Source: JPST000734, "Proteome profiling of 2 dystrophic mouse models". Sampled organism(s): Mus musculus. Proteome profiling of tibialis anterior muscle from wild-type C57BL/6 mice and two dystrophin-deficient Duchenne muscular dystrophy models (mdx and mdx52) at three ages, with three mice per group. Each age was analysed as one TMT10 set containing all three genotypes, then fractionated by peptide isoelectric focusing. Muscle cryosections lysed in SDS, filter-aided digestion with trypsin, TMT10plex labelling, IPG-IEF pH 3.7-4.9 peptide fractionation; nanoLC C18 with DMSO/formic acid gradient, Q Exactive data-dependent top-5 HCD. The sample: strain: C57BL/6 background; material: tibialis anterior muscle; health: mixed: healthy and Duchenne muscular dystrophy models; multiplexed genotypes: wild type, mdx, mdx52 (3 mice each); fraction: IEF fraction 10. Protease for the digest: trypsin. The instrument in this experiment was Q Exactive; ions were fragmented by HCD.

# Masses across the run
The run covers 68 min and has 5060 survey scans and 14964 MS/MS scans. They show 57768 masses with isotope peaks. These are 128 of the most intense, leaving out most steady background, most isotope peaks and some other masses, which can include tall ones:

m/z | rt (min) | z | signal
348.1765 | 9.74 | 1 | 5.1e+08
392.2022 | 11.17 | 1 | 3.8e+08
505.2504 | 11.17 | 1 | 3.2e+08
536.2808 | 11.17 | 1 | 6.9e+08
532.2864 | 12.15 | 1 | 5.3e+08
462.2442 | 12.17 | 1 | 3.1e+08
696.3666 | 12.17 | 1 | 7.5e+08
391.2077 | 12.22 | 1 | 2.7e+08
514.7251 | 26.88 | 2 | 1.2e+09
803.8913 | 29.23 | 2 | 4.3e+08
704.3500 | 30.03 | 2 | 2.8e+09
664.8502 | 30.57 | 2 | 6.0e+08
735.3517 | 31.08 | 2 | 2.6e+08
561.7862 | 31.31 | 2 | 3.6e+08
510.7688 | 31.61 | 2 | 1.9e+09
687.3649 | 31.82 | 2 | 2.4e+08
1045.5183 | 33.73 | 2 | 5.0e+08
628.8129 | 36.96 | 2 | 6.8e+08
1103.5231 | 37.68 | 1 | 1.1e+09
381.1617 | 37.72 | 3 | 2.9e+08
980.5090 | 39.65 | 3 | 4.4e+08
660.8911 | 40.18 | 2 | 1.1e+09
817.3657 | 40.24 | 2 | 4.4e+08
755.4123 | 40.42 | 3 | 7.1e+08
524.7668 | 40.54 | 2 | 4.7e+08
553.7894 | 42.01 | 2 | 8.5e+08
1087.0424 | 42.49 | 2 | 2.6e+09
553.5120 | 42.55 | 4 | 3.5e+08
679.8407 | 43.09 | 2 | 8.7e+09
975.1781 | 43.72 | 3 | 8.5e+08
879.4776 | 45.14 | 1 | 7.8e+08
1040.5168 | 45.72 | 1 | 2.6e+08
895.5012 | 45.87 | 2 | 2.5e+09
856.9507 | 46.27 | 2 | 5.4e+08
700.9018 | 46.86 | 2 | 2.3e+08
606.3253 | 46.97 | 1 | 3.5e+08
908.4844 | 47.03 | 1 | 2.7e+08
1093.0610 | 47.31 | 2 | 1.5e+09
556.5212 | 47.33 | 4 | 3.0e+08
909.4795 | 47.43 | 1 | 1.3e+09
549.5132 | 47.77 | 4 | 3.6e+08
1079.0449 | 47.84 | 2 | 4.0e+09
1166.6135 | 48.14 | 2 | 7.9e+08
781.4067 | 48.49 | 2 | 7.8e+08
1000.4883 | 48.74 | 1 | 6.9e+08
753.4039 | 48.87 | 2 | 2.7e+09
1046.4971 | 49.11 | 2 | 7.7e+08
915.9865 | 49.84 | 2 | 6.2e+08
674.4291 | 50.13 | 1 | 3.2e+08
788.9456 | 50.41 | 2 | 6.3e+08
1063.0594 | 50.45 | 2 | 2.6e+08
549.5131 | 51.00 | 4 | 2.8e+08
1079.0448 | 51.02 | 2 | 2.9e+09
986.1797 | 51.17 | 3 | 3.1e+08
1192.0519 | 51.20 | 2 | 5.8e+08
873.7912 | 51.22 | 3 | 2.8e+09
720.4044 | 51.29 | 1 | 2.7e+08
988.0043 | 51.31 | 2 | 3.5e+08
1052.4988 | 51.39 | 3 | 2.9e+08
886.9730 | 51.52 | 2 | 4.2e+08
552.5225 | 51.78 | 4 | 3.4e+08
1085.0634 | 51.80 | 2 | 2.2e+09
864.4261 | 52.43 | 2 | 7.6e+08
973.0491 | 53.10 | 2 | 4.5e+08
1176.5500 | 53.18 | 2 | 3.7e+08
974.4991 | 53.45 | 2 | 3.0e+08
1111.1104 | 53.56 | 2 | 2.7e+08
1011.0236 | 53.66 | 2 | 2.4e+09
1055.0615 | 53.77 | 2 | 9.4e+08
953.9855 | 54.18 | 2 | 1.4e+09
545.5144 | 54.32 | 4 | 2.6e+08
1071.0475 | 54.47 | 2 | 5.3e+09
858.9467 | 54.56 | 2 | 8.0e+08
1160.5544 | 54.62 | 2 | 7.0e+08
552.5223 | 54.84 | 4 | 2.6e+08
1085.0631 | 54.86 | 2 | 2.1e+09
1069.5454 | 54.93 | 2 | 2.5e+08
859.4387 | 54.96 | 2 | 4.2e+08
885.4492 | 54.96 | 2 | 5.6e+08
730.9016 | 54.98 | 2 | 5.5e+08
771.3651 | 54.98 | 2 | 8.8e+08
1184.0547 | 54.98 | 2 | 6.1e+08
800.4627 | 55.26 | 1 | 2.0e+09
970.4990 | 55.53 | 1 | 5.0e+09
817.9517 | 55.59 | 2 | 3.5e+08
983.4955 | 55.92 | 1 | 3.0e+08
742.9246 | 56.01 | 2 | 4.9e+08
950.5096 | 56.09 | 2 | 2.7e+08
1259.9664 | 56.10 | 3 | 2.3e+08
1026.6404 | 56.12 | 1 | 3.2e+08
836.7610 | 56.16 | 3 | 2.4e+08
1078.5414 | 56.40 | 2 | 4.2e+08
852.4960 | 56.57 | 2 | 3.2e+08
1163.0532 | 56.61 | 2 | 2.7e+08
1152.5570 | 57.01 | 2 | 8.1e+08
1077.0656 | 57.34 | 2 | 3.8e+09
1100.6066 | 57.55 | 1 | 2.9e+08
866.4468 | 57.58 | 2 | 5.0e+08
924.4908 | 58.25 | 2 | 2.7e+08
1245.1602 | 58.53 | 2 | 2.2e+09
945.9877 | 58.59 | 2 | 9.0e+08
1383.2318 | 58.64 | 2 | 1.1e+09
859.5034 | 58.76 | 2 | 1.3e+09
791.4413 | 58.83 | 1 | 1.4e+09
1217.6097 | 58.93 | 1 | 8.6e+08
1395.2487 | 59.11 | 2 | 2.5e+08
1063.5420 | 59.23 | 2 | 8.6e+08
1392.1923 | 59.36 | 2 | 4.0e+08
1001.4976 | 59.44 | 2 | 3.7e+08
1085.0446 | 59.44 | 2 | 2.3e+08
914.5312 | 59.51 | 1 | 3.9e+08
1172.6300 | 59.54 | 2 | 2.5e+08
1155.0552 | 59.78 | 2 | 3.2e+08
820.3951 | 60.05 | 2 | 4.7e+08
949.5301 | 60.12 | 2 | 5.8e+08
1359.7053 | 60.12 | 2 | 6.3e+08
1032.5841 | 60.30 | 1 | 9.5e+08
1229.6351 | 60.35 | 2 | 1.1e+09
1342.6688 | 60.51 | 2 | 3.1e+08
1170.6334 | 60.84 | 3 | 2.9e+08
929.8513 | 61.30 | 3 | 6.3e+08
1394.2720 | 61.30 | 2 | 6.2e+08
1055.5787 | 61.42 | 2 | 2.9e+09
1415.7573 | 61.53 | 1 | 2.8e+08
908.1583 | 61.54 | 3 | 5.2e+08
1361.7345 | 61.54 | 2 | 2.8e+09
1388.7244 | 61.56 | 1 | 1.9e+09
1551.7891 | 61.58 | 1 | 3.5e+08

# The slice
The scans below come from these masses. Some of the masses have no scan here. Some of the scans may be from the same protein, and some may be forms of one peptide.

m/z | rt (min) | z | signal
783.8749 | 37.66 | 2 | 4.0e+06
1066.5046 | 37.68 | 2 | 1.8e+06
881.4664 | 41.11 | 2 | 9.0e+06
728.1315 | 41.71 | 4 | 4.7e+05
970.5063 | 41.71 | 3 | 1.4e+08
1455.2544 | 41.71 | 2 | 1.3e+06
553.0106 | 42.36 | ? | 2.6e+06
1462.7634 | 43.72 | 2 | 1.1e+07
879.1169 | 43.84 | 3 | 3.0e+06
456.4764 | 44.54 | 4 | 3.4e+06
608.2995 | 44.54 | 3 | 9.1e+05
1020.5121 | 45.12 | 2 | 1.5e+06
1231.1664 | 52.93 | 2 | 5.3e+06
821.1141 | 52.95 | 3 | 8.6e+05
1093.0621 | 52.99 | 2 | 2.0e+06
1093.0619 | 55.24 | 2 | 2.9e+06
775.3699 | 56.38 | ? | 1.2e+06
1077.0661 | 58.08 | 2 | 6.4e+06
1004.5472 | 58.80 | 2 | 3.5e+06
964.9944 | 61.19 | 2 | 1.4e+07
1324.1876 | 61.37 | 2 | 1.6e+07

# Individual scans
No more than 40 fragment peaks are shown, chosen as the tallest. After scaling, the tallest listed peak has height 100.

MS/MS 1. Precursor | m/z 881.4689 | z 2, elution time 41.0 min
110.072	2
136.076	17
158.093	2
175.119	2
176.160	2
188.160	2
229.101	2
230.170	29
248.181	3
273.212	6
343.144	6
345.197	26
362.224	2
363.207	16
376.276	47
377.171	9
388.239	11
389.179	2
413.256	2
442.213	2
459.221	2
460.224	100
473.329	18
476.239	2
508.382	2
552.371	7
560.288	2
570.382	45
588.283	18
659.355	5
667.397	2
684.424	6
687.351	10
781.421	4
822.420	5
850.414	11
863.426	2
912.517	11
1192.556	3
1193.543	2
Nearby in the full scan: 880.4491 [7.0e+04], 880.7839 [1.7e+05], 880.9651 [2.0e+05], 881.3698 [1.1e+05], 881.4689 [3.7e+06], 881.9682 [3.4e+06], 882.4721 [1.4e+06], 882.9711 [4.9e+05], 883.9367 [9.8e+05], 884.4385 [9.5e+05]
Best candidate: (tmt)-DDQVYPMNPPK(tmt)
Confidence: confident, 99%
Marked peaks:
110.072	2	?
136.076	17	Imm-Y
158.093	2	?
175.119	2	?
176.160	2	?
188.160	2	?
229.101	2	internal PM
230.170	29	intact tag
248.181	3	?
273.212	6	?
343.144	6	internal PMN
345.197	26	b1
362.224	2	?
363.207	16	?
376.276	47	y1
377.171	9	?
388.239	11	?
389.179	2	?
413.256	2	?
442.213	2	b2-18
459.221	2	?
460.224	100	b2
473.329	18	y2
476.239	2	?
508.382	2	?
552.371	7	y3-18
560.288	2	a3
570.382	45	y3
588.283	18	b3
659.355	5	a4
667.397	2	y4-17
684.424	6	y4
687.351	10	b4
781.421	4	?
822.420	5	a5
850.414	11	b5
863.426	2	?
912.517	11	y6
1192.556	3	b8
1193.543	2	?

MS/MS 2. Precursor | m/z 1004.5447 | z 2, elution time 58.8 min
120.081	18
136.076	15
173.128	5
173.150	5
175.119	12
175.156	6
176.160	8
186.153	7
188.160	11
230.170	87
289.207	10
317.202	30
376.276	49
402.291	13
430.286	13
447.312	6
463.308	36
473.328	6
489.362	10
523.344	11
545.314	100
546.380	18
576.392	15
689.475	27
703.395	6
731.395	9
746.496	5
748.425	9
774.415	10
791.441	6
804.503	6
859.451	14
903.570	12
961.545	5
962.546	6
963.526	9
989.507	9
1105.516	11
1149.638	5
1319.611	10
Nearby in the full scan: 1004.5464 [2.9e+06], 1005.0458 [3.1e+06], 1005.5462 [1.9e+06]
Best candidate: (tmt)-SLDWQMDVDLLSK(tmt)
Confidence: confident, 99%
Marked peaks:
120.081	18	?
136.076	15	?
173.128	5	?
173.150	5	?
175.119	12	?
175.156	6	?
176.160	8	?
186.153	7	?
188.160	11	?
230.170	87	intact tag
289.207	10	a1
317.202	30	b1
376.276	49	y1
402.291	13	a2
430.286	13	b2
447.312	6	?
463.308	36	y2
473.328	6	?
489.362	10	?
523.344	11	?
545.314	100	b3
546.380	18	?
576.392	15	y3
689.475	27	y4
703.395	6	a4
731.395	9	b4
746.496	5	?
748.425	9	?
774.415	10	?
791.441	6	?
804.503	6	y5
859.451	14	b5
903.570	12	y6
961.545	5	?
962.546	6	?
963.526	9	?
989.507	9	?
1105.516	11	b7
1149.638	5	y8
1319.611	10	b9

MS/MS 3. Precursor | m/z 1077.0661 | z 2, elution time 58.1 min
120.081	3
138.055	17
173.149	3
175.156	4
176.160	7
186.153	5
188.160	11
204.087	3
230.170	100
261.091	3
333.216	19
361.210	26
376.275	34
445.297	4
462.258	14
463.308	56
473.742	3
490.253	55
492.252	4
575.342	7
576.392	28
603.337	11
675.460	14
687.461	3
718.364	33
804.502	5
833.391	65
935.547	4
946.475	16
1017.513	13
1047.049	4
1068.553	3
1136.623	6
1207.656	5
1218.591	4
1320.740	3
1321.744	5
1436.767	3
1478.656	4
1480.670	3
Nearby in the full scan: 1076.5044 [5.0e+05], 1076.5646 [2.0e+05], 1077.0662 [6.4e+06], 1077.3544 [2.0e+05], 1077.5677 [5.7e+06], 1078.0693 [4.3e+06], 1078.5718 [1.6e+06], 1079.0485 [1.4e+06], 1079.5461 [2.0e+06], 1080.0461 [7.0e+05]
Best candidate: (tmt)-MEIDDLASNMEVISK(tmt)
Confidence: confident, 99%
Marked peaks:
120.081	3	?
138.055	17	?
173.149	3	?
175.156	4	?
176.160	7	?
186.153	5	?
188.160	11	?
204.087	3	?
230.170	100	intact tag
261.091	3	internal ME
333.216	19	a1
361.210	26	b1
376.275	34	y1
445.297	4	y2-18
462.258	14	a2
463.308	56	y2
473.742	3	?
490.253	55	b2
492.252	4	?
575.342	7	a3
576.392	28	y3
603.337	11	b3
675.460	14	y4
687.461	3	?
718.364	33	b4
804.502	5	y5
833.391	65	b5
935.547	4	y6
946.475	16	b6
1017.513	13	b7
1047.049	4	?
1068.553	3	precursor-17^2+
1136.623	6	y8
1207.656	5	y9
1218.591	4	b9
1320.740	3	y10
1321.744	5	?
1436.767	3	?
1478.656	4	?
1480.670	3	?

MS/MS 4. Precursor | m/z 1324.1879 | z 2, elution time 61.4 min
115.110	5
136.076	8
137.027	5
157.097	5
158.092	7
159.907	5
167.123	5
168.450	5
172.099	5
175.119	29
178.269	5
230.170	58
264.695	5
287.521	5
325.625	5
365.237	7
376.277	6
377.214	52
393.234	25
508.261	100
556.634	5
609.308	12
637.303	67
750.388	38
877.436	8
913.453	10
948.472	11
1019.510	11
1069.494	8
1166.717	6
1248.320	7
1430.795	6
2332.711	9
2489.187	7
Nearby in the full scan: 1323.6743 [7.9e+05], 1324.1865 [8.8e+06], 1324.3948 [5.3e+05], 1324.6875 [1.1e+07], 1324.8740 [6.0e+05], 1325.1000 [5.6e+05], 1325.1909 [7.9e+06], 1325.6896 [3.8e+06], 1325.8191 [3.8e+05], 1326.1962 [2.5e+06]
Best candidate: (tmt)-YDELYSSLTTLLAAGSQLDTTR
Confidence: fairly confident, 90%
Marked peaks:
115.110	5	?
136.076	8	Imm-Y
137.027	5	?
157.097	5	?
158.092	7	y1-17
159.907	5	?
167.123	5	?
168.450	5	?
172.099	5	?
175.119	29	y1
178.269	5	?
230.170	58	intact tag
264.695	5	?
287.521	5	?
325.625	5	?
365.237	7	a1
376.277	6	?
377.214	52	y3
393.234	25	b1
508.261	100	b2
556.634	5	?
609.308	12	a3
637.303	67	b3
750.388	38	b4
877.436	8	y8
913.453	10	b5
948.472	11	y9
1019.510	11	y10
1069.494	8	?
1166.717	6	?
1248.320	7	?
1430.795	6	?
2332.711	9	?
2489.187	7	?

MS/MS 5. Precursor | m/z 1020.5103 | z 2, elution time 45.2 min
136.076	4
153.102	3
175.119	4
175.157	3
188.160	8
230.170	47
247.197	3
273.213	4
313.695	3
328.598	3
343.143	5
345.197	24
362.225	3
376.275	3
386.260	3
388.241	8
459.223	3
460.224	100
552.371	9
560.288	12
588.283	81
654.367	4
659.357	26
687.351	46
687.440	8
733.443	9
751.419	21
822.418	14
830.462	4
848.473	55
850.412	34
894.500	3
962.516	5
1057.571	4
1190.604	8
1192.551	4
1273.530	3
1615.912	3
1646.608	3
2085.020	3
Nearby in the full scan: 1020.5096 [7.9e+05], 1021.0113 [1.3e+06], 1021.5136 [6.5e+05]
Against scan 1, this peptide measures about 278.08 Da heavier. Recurring here: scan 1's b1, b2, b3, b4, b5 and b8. Shifted by that mass: that scan's y1 to 654.37 (y3 here), y2 to 751.42 (y4 here), y3 to 848.47 (y5 here), y4 to 962.52 (y6 here), y6 to 1190.60 (y8 here).
Best candidate: (tmt)-DDQVYPMNPPK(tmt)YD
Confidence: confident, 99%
Marked peaks:
136.076	4	Imm-Y
153.102	3	?
175.119	4	?
175.157	3	?
188.160	8	?
230.170	47	intact tag
247.197	3	?
273.213	4	?
313.695	3	?
328.598	3	?
343.143	5	internal PMN
345.197	24	b1
362.225	3	?
376.275	3	?
386.260	3	?
388.241	8	?
459.223	3	?
460.224	100	b2
552.371	9	internal PPK(tmt)
560.288	12	a3
588.283	81	b3
654.367	4	y3
659.357	26	a4
687.351	46	b4
687.440	8	?
733.443	9	?
751.419	21	y4
822.418	14	a5
830.462	4	y5-18
848.473	55	y5
850.412	34	b5
894.500	3	?
962.516	5	y6
1057.571	4	?
1190.604	8	y8
1192.551	4	b8
1273.530	3	?
1615.912	3	?
1646.608	3	?
2085.020	3	?

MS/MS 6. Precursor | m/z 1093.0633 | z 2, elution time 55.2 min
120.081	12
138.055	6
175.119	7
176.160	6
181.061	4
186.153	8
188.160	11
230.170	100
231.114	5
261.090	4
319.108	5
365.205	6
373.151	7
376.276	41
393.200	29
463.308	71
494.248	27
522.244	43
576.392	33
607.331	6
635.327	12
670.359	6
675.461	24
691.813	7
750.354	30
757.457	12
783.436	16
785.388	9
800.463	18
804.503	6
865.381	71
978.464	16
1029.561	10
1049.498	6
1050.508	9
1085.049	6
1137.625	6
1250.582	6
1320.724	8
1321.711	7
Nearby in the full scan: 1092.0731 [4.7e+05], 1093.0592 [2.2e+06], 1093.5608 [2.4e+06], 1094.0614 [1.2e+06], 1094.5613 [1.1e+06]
Against scan 3, the neutral mass is about 31.99 Da heavier. Shared peaks include scan 3's y1, y2, y3, y4 and y5. Shifted by that mass: scan 3's b1 to 393.20, b2 to 522.24, b3 to 635.33, b4 to 750.35, b5 to 865.38.
Best candidate: (tmt)-M(diox)EIDDLASNMEVISK(tmt)
Confidence: fairly confident, 90%
Marked peaks:
120.081	12	?
138.055	6	?
175.119	7	?
176.160	6	?
181.061	4	?
186.153	8	?
188.160	11	?
230.170	100	intact tag
231.114	5	?
261.090	4	internal ME
319.108	5	?
365.205	6	a1
373.151	7	?
376.276	41	y1
393.200	29	b1
463.308	71	y2
494.248	27	a2
522.244	43	b2
576.392	33	y3
607.331	6	a3
635.327	12	b3
670.359	6	?
675.461	24	y4
691.813	7	?
750.354	30	b4
757.457	12	?
783.436	16	?
785.388	9	?
800.463	18	?
804.503	6	y5
865.381	71	b5
978.464	16	b6
1029.561	10	?
1049.498	6	b7
1050.508	9	?
1085.049	6	?
1137.625	6	?
1250.582	6	b9
1320.724	8	?
1321.711	7	?

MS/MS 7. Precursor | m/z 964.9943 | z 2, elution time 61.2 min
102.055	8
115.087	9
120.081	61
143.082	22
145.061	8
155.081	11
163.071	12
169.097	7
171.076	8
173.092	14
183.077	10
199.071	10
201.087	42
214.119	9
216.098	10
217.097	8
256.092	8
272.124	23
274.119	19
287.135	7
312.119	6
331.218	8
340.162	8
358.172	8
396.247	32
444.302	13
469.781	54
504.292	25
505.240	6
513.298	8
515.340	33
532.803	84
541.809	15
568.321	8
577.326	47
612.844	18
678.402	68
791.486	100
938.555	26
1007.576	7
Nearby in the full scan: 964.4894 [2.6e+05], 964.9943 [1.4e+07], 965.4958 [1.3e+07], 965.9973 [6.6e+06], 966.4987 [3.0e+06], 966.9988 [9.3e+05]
Best candidate: (tmt)-TLAYLFSGAAAAAEAESG
Confidence: fairly confident, 90%
Marked peaks:
102.055	8	Imm-E
115.087	9	?
120.081	61	Imm-F
143.082	22	?
145.061	8	y2-18
155.081	11	?
163.071	12	y2
169.097	7	?
171.076	8	?
173.092	14	?
183.077	10	?
199.071	10	?
201.087	42	?
214.119	9	internal AAA
216.098	10	internal SGA
217.097	8	?
256.092	8	?
272.124	23	internal AAE
274.119	19	?
287.135	7	internal SGAA
312.119	6	?
331.218	8	b1
340.162	8	?
358.172	8	?
396.247	32	?
444.302	13	b2
469.781	54	?
504.292	25	?
505.240	6	?
513.298	8	?
515.340	33	b3
532.803	84	?
541.809	15	?
568.321	8	?
577.326	47	?
612.844	18	?
678.402	68	b4
791.486	100	b5
938.555	26	b6
1007.576	7	b7-18

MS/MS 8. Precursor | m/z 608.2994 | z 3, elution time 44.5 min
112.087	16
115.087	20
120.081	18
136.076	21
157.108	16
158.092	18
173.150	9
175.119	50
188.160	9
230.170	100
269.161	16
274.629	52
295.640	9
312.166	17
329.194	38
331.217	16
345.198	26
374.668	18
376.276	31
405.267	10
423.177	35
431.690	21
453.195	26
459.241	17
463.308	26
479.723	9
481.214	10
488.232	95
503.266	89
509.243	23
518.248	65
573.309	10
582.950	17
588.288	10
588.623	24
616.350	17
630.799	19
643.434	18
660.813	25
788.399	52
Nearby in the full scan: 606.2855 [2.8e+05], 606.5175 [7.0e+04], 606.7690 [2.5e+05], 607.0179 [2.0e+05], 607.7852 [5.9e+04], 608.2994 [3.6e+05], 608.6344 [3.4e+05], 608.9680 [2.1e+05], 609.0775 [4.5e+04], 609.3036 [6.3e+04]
Best candidate: (tmt)-TGDLGDINAEQLPGR, carrying a calcium ion in place of two protons (+37.947 Da) at an undetermined site
Confidence: tentative, 40%
Runners-up: other, tentative, 60%
Marked peaks:
112.087	16	Imm-R-17
115.087	20	?
120.081	18	?
136.076	21	?
157.108	16	y1-18
158.092	18	y1-17
173.150	9	?
175.119	50	y1
188.160	9	?
230.170	100	intact tag
269.161	16	?
274.629	52	?
295.640	9	?
312.166	17	y3-17
329.194	38	y3
331.217	16	b1
345.198	26	?
374.668	18	?
376.276	31	?
405.267	10	?
423.177	35	?
431.690	21	?
453.195	26	y8-17^2+
459.241	17	?
463.308	26	?
479.723	9	?
481.214	10	?
488.232	95	?
503.266	89	b3
509.243	23	y9-18^2+
518.248	65	y9^2+
573.309	10	?
582.950	17	?
588.288	10	?
588.623	24	?
616.350	17	b4
630.799	19	?
643.434	18	?
660.813	25	y12^2+
788.399	52	b6

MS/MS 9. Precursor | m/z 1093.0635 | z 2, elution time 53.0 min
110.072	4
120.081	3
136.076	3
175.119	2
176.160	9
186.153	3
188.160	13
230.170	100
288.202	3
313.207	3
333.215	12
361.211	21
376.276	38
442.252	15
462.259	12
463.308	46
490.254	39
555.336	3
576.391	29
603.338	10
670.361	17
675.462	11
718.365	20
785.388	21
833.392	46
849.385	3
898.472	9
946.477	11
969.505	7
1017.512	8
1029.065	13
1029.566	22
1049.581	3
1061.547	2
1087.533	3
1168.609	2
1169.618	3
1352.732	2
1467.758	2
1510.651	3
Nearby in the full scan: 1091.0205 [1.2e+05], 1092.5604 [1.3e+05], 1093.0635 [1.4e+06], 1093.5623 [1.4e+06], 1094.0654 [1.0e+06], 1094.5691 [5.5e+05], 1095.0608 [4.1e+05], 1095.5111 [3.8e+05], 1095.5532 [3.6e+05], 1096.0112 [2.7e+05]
The same precursor as scan 6, but 2 min earlier. A modification may sit on another residue here, which would move the fragments between the two sites. Recurring here: that scan's y1, y2, y3 and y4.
Best candidate: (tmt)-MEIDDLASNM(diox)EVISK(tmt)
Confidence: leaning, 80%
Runners-up: other, doubtful, 20%
Marked peaks:
110.072	4	?
120.081	3	?
136.076	3	?
175.119	2	?
176.160	9	?
186.153	3	?
188.160	13	?
230.170	100	intact tag
288.202	3	?
313.207	3	?
333.215	12	a1
361.211	21	b1
376.276	38	y1
442.252	15	?
462.259	12	a2
463.308	46	y2
490.254	39	b2
555.336	3	?
576.391	29	y3
603.338	10	b3
670.361	17	?
675.462	11	y4
718.365	20	b4
785.388	21	?
833.392	46	b5
849.385	3	?
898.472	9	?
946.477	11	b6
969.505	7	?
1017.512	8	b7
1029.065	13	?
1029.566	22	?
1049.581	3	?
1061.547	2	?
1087.533	3	?
1168.609	2	y8
1169.618	3	y8 M+1
1352.732	2	y10
1467.758	2	y11
1510.651	3	b11

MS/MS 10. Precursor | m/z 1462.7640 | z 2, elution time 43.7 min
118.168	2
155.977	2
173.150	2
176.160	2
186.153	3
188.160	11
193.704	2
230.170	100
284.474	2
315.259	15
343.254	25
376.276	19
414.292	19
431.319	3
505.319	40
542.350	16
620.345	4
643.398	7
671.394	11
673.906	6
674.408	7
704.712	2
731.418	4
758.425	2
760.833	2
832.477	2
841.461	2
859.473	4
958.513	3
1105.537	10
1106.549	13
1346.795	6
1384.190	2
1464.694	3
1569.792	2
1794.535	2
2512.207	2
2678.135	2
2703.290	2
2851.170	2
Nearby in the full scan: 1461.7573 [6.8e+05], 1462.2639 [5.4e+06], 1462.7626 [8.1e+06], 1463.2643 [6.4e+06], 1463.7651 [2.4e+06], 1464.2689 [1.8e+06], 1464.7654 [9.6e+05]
Best candidate: (tmt)-LAQESTM(ox)DVENDK(tmt)QQLDEK(tmt)
Confidence: confident, 99%
Marked peaks:
118.168	2	?
155.977	2	?
173.150	2	?
176.160	2	?
186.153	3	?
188.160	11	?
193.704	2	?
230.170	100	intact tag
284.474	2	?
315.259	15	a1
343.254	25	b1
376.276	19	y1
414.292	19	b2
431.319	3	?
505.319	40	y2
542.350	16	b3
620.345	4	y3
643.398	7	a4
671.394	11	b4
673.906	6	?
674.408	7	?
704.712	2	?
731.418	4	?
758.425	2	b5
760.833	2	?
832.477	2	?
841.461	2	b6-18
859.473	4	b6
958.513	3	?
1105.537	10	?
1106.549	13	?
1346.795	6	y7
1384.190	2	?
1464.694	3	?
1569.792	2	?
1794.535	2	?
2512.207	2	?
2678.135	2	?
2703.290	2	?
2851.170	2	?

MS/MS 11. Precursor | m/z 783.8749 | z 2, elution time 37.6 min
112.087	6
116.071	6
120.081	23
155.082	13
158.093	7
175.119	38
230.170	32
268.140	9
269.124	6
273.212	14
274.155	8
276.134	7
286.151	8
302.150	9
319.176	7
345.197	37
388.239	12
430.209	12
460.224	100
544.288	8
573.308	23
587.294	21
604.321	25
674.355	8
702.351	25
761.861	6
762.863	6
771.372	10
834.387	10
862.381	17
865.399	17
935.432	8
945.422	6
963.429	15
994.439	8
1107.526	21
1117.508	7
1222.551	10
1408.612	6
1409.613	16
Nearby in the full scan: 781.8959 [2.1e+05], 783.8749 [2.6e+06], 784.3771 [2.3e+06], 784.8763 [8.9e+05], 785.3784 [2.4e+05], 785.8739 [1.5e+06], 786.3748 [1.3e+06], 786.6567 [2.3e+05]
Best candidate: (tmt)-DDLEC(cam)TPGFQR
Confidence: confident, 99%
Marked peaks:
112.087	6	Imm-R-17
116.071	6	?
120.081	23	Imm-F
155.082	13	internal PG
158.093	7	y1-17
175.119	38	y1
230.170	32	intact tag
268.140	9	?
269.124	6	?
273.212	14	?
274.155	8	?
276.134	7	internal FQ
286.151	8	y2-17
302.150	9	internal PGF
319.176	7	?
345.197	37	b1
388.239	12	?
430.209	12	internal PGFQ
460.224	100	b2
544.288	8	?
573.308	23	b3
587.294	21	y5-17
604.321	25	y5
674.355	8	a4
702.351	25	b4
761.861	6	?
762.863	6	?
771.372	10	?
834.387	10	a5
862.381	17	b5
865.399	17	y7
935.432	8	a6
945.422	6	b6-18
963.429	15	b6
994.439	8	y8
1107.526	21	y9
1117.508	7	b8
1222.551	10	y10
1408.612	6	?
1409.613	16	?

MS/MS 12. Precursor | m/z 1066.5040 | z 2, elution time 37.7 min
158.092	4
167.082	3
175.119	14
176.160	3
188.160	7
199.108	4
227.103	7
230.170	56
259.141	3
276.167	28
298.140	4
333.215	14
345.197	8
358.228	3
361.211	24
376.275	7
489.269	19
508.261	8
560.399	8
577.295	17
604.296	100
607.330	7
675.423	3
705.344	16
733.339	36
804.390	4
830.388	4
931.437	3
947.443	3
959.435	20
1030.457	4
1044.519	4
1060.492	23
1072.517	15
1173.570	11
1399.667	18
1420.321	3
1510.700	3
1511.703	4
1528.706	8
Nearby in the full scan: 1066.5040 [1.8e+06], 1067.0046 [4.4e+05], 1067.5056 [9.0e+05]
Best candidate: (tmt)-MQDEPELP(ox)GSPEATETR
Confidence: leaning, 75%
Runners-up: other, doubtful, 25%
Marked peaks:
158.092	4	y1-17
167.082	3	?
175.119	14	y1
176.160	3	?
188.160	7	?
199.108	4	internal EP-28
227.103	7	internal EP
230.170	56	intact tag
259.141	3	y2-17
276.167	28	y2
298.140	4	internal PEA
333.215	14	a1
345.197	8	?
358.228	3	?
361.211	24	b1
376.275	7	?
489.269	19	b2
508.261	8	?
560.399	8	?
577.295	17	y5
604.296	100	b3
607.330	7	?
675.423	3	?
705.344	16	a4
733.339	36	b4
804.390	4	?
830.388	4	b5
931.437	3	a6
947.443	3	y9
959.435	20	b6
1030.457	4	?
1044.519	4	a7
1060.492	23	y10
1072.517	15	b7
1173.570	11	y11
1399.667	18	y13
1420.321	3	?
1510.700	3	y14-18
1511.703	4	y14-18 M+1
1528.706	8	y14

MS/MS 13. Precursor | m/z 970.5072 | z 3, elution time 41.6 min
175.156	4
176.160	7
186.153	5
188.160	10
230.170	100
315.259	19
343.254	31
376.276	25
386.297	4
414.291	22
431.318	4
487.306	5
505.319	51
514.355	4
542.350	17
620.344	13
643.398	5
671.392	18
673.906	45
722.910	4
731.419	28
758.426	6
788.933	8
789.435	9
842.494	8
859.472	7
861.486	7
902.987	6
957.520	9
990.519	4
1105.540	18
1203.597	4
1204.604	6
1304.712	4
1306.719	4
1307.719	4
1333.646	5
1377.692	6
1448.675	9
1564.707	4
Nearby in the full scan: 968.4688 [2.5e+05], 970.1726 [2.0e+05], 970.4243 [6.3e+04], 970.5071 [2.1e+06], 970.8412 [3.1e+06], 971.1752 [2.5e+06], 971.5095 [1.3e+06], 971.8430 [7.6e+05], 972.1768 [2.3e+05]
Compared with scan 10, this peptide measures about 15.01 Da lighter. Recurring here: scan 10's b2, b3, b4, b5, b6, y1, y2 and y3.
Best candidate: (tmt)-LAQESTMDVEN(deam)DK(tmt)QQLDEK(tmt)
Confidence: confident, 99%
Marked peaks:
175.156	4	?
176.160	7	?
186.153	5	?
188.160	10	?
230.170	100	intact tag
315.259	19	a1
343.254	31	b1
376.276	25	y1
386.297	4	a2
414.291	22	b2
431.318	4	?
487.306	5	y2-18
505.319	51	y2
514.355	4	a3
542.350	17	b3
620.344	13	y3
643.398	5	a4
671.392	18	b4
673.906	45	y7^2+
722.910	4	y8-17^2+
731.419	28	y8^2+
758.426	6	b5
788.933	8	y9^2+
789.435	9	y9^2+ M+1
842.494	8	?
859.472	7	b6
861.486	7	y5
902.987	6	y11^2+
957.520	9	?
990.519	4	b7
1105.540	18	b8
1203.597	4	?
1204.604	6	b9
1304.712	4	?
1306.719	4	?
1307.719	4	?
1333.646	5	b10
1377.692	6	?
1448.675	9	b11
1564.707	4	?

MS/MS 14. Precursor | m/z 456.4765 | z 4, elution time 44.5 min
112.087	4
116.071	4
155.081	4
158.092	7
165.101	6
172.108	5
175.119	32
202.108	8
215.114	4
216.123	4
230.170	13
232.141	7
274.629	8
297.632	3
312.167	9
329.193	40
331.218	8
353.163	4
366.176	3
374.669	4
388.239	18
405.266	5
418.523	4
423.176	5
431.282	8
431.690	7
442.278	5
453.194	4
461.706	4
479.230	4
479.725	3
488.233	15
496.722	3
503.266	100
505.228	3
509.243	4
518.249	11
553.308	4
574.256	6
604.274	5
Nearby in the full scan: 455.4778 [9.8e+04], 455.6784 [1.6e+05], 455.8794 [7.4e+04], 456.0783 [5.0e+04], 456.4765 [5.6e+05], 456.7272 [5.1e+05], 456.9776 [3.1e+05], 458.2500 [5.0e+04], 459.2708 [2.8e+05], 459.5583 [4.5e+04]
Best candidate: (tmt)-TGDLGDINAEQLPGR and a calcium ion in place of two protons (+37.947 Da), position not fixed by the fragments
Confidence: fairly confident, 90%
Marked peaks:
112.087	4	Imm-R-17
116.071	4	?
155.081	4	internal PG
158.092	7	y1-17
165.101	6	y3^2+
172.108	5	?
175.119	32	y1
202.108	8	?
215.114	4	y2-17
216.123	4	?
230.170	13	intact tag
232.141	7	y2
274.629	8	?
297.632	3	?
312.167	9	y3-17
329.193	40	y3
331.218	8	b1
353.163	4	?
366.176	3	?
374.669	4	?
388.239	18	b2
405.266	5	?
418.523	4	?
423.176	5	?
431.282	8	?
431.690	7	?
442.278	5	y4
453.194	4	y8-17^2+
461.706	4	y8^2+
479.230	4	?
479.725	3	?
488.233	15	?
496.722	3	?
503.266	100	b3
505.228	3	?
509.243	4	y9-18^2+
518.249	11	y9^2+
553.308	4	y5-17
574.256	6	?
604.274	5	y11^2+

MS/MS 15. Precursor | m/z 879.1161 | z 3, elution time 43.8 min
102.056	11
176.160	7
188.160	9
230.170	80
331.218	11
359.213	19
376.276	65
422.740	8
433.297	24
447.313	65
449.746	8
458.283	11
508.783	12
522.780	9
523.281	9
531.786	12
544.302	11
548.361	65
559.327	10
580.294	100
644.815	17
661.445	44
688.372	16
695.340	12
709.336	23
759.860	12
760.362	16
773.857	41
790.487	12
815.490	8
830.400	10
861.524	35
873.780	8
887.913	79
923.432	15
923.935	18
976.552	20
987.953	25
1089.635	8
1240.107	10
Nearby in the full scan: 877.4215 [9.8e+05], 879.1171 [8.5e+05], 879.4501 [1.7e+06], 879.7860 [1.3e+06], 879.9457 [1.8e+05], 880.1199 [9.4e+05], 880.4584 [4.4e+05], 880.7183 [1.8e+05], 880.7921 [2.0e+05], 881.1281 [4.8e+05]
Best candidate: (tmt)-EVTERAEDEEEIN(deam)AELTAK(tmt)
Confidence: confident, 99%
Marked peaks:
102.056	11	Imm-E
176.160	7	?
188.160	9	?
230.170	80	intact tag
331.218	11	a1
359.213	19	b1
376.276	65	y1
422.740	8	b5^2+
433.297	24	?
447.313	65	y2
449.746	8	b6-17^2+
458.283	11	b2
508.783	12	?
522.780	9	b7^2+
523.281	9	b7^2+ M+1
531.786	12	?
544.302	11	?
548.361	65	y3
559.327	10	b3
580.294	100	b8^2+
644.815	17	b9^2+
661.445	44	y4
688.372	16	b4
695.340	12	?
709.336	23	b10^2+
759.860	12	?
760.362	16	?
773.857	41	b11^2+
790.487	12	y5
815.490	8	?
830.400	10	b12^2+
861.524	35	y6
873.780	8	?
887.913	79	b13^2+
923.432	15	b14^2+
923.935	18	b14^2+ M+1
976.552	20	y7
987.953	25	b15^2+
1089.635	8	y8
1240.107	10	?

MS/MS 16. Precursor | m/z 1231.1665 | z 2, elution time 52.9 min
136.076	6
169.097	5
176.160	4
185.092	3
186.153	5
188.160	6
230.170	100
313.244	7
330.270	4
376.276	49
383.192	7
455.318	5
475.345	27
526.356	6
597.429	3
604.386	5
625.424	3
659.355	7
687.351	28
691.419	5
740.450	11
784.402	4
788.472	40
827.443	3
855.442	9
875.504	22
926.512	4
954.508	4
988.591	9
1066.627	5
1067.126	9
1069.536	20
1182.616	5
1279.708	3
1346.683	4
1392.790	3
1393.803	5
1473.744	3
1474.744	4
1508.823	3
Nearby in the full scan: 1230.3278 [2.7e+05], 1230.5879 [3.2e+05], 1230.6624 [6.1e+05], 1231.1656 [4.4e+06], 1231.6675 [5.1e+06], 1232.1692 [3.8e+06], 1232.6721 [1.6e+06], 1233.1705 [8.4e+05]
Best candidate: (tmt)-GGDK(succ)PAVDLYQLSPSEVK(tmt)
Confidence: fairly confident, 90%
Marked peaks:
136.076	6	Imm-Y
169.097	5	internal PA
176.160	4	?
185.092	3	internal SP
186.153	5	?
188.160	6	?
230.170	100	intact tag
313.244	7	?
330.270	4	?
376.276	49	y1
383.192	7	internal PAVD
455.318	5	?
475.345	27	y2
526.356	6	?
597.429	3	?
604.386	5	y3
625.424	3	?
659.355	7	a4
687.351	28	b4
691.419	5	y4
740.450	11	?
784.402	4	b5
788.472	40	y5
827.443	3	a6
855.442	9	b6
875.504	22	y6
926.512	4	a7
954.508	4	b7
988.591	9	y7
1066.627	5	?
1067.126	9	?
1069.536	20	b8
1182.616	5	b9
1279.708	3	y9
1346.683	4	?
1392.790	3	y10
1393.803	5	y10 M+1
1473.744	3	b11
1474.744	4	b11 M+1
1508.823	3	?

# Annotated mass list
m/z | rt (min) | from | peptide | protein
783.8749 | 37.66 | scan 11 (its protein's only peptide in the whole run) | (tmt)-DDLEC(cam)TPGFQR | Cdh13 (rests on one peptide)
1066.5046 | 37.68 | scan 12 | (tmt)-MQDEPELP(ox)GSPEATETR (uncertain) | Jsrp1, if the peptide is right
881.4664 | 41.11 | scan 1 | (tmt)-DDQVYPMNPPK(tmt) | Myh1
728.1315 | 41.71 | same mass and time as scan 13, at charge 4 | (tmt)-LAQESTMDVEN(deam)DK(tmt)QQLDEK(tmt) | Myh1
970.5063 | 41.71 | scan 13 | (tmt)-LAQESTMDVEN(deam)DK(tmt)QQLDEK(tmt) | Myh1
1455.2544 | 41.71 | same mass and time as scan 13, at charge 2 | (tmt)-LAQESTMDVEN(deam)DK(tmt)QQLDEK(tmt) | Myh1
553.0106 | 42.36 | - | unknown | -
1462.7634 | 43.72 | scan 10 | (tmt)-LAQESTM(ox)DVENDK(tmt)QQLDEK(tmt) | Myh1
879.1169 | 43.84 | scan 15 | (tmt)-EVTERAEDEEEIN(deam)AELTAK(tmt) | Myh1 (or a close relative)
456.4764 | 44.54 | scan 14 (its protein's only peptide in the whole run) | (tmt)-TGDLGDINAEQLPGR, carrying a calcium ion in place of two protons (+37.947 Da) at an undetermined site | Plaa (rests on one peptide)
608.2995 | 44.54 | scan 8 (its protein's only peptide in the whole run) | (tmt)-TGDLGDINAEQLPGR, carrying a calcium ion in place of two protons (+37.947 Da) at an undetermined site (only a guess) | Plaa, if the peptide is right (rests on one peptide)
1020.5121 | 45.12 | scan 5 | (tmt)-DDQVYPMNPPK(tmt)YD | Myh1
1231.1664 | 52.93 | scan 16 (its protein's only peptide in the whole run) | (tmt)-GGDK(succ)PAVDLYQLSPSEVK(tmt) | Phkb (rests on one peptide)
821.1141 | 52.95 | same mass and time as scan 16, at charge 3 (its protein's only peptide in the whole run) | (tmt)-GGDK(succ)PAVDLYQLSPSEVK(tmt) | Phkb (rests on one peptide)
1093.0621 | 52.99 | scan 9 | (tmt)-MEIDDLASNM(diox)EVISK(tmt) (uncertain) | Myh1, if the peptide is right
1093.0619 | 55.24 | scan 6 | (tmt)-M(diox)EIDDLASNMEVISK(tmt) | Myh1
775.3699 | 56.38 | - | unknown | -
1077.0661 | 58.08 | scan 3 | (tmt)-MEIDDLASNMEVISK(tmt) | Myh1
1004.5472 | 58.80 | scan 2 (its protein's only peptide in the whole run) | (tmt)-SLDWQMDVDLLSK(tmt) | Psmd6 (rests on one peptide)
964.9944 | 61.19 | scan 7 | (tmt)-TLAYLFSGAAAAAEAESG | Myh1
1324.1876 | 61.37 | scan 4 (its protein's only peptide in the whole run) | (tmt)-YDELYSSLTTLLAAGSQLDTTR | Ubr4 (rests on one peptide)

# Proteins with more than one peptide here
- Scans 1, 3, 5, 6, 7, 10, 13 and 15: 6 peptides of Myosin-1 (Myh1, Q5SX40). These scans cover residues 74-86, 619-636, 928-946, 1068-1086 and 1233-1247 of its 1942 residues. 1 of the peptides could also come from a close relative. Scan 9 may belong here too.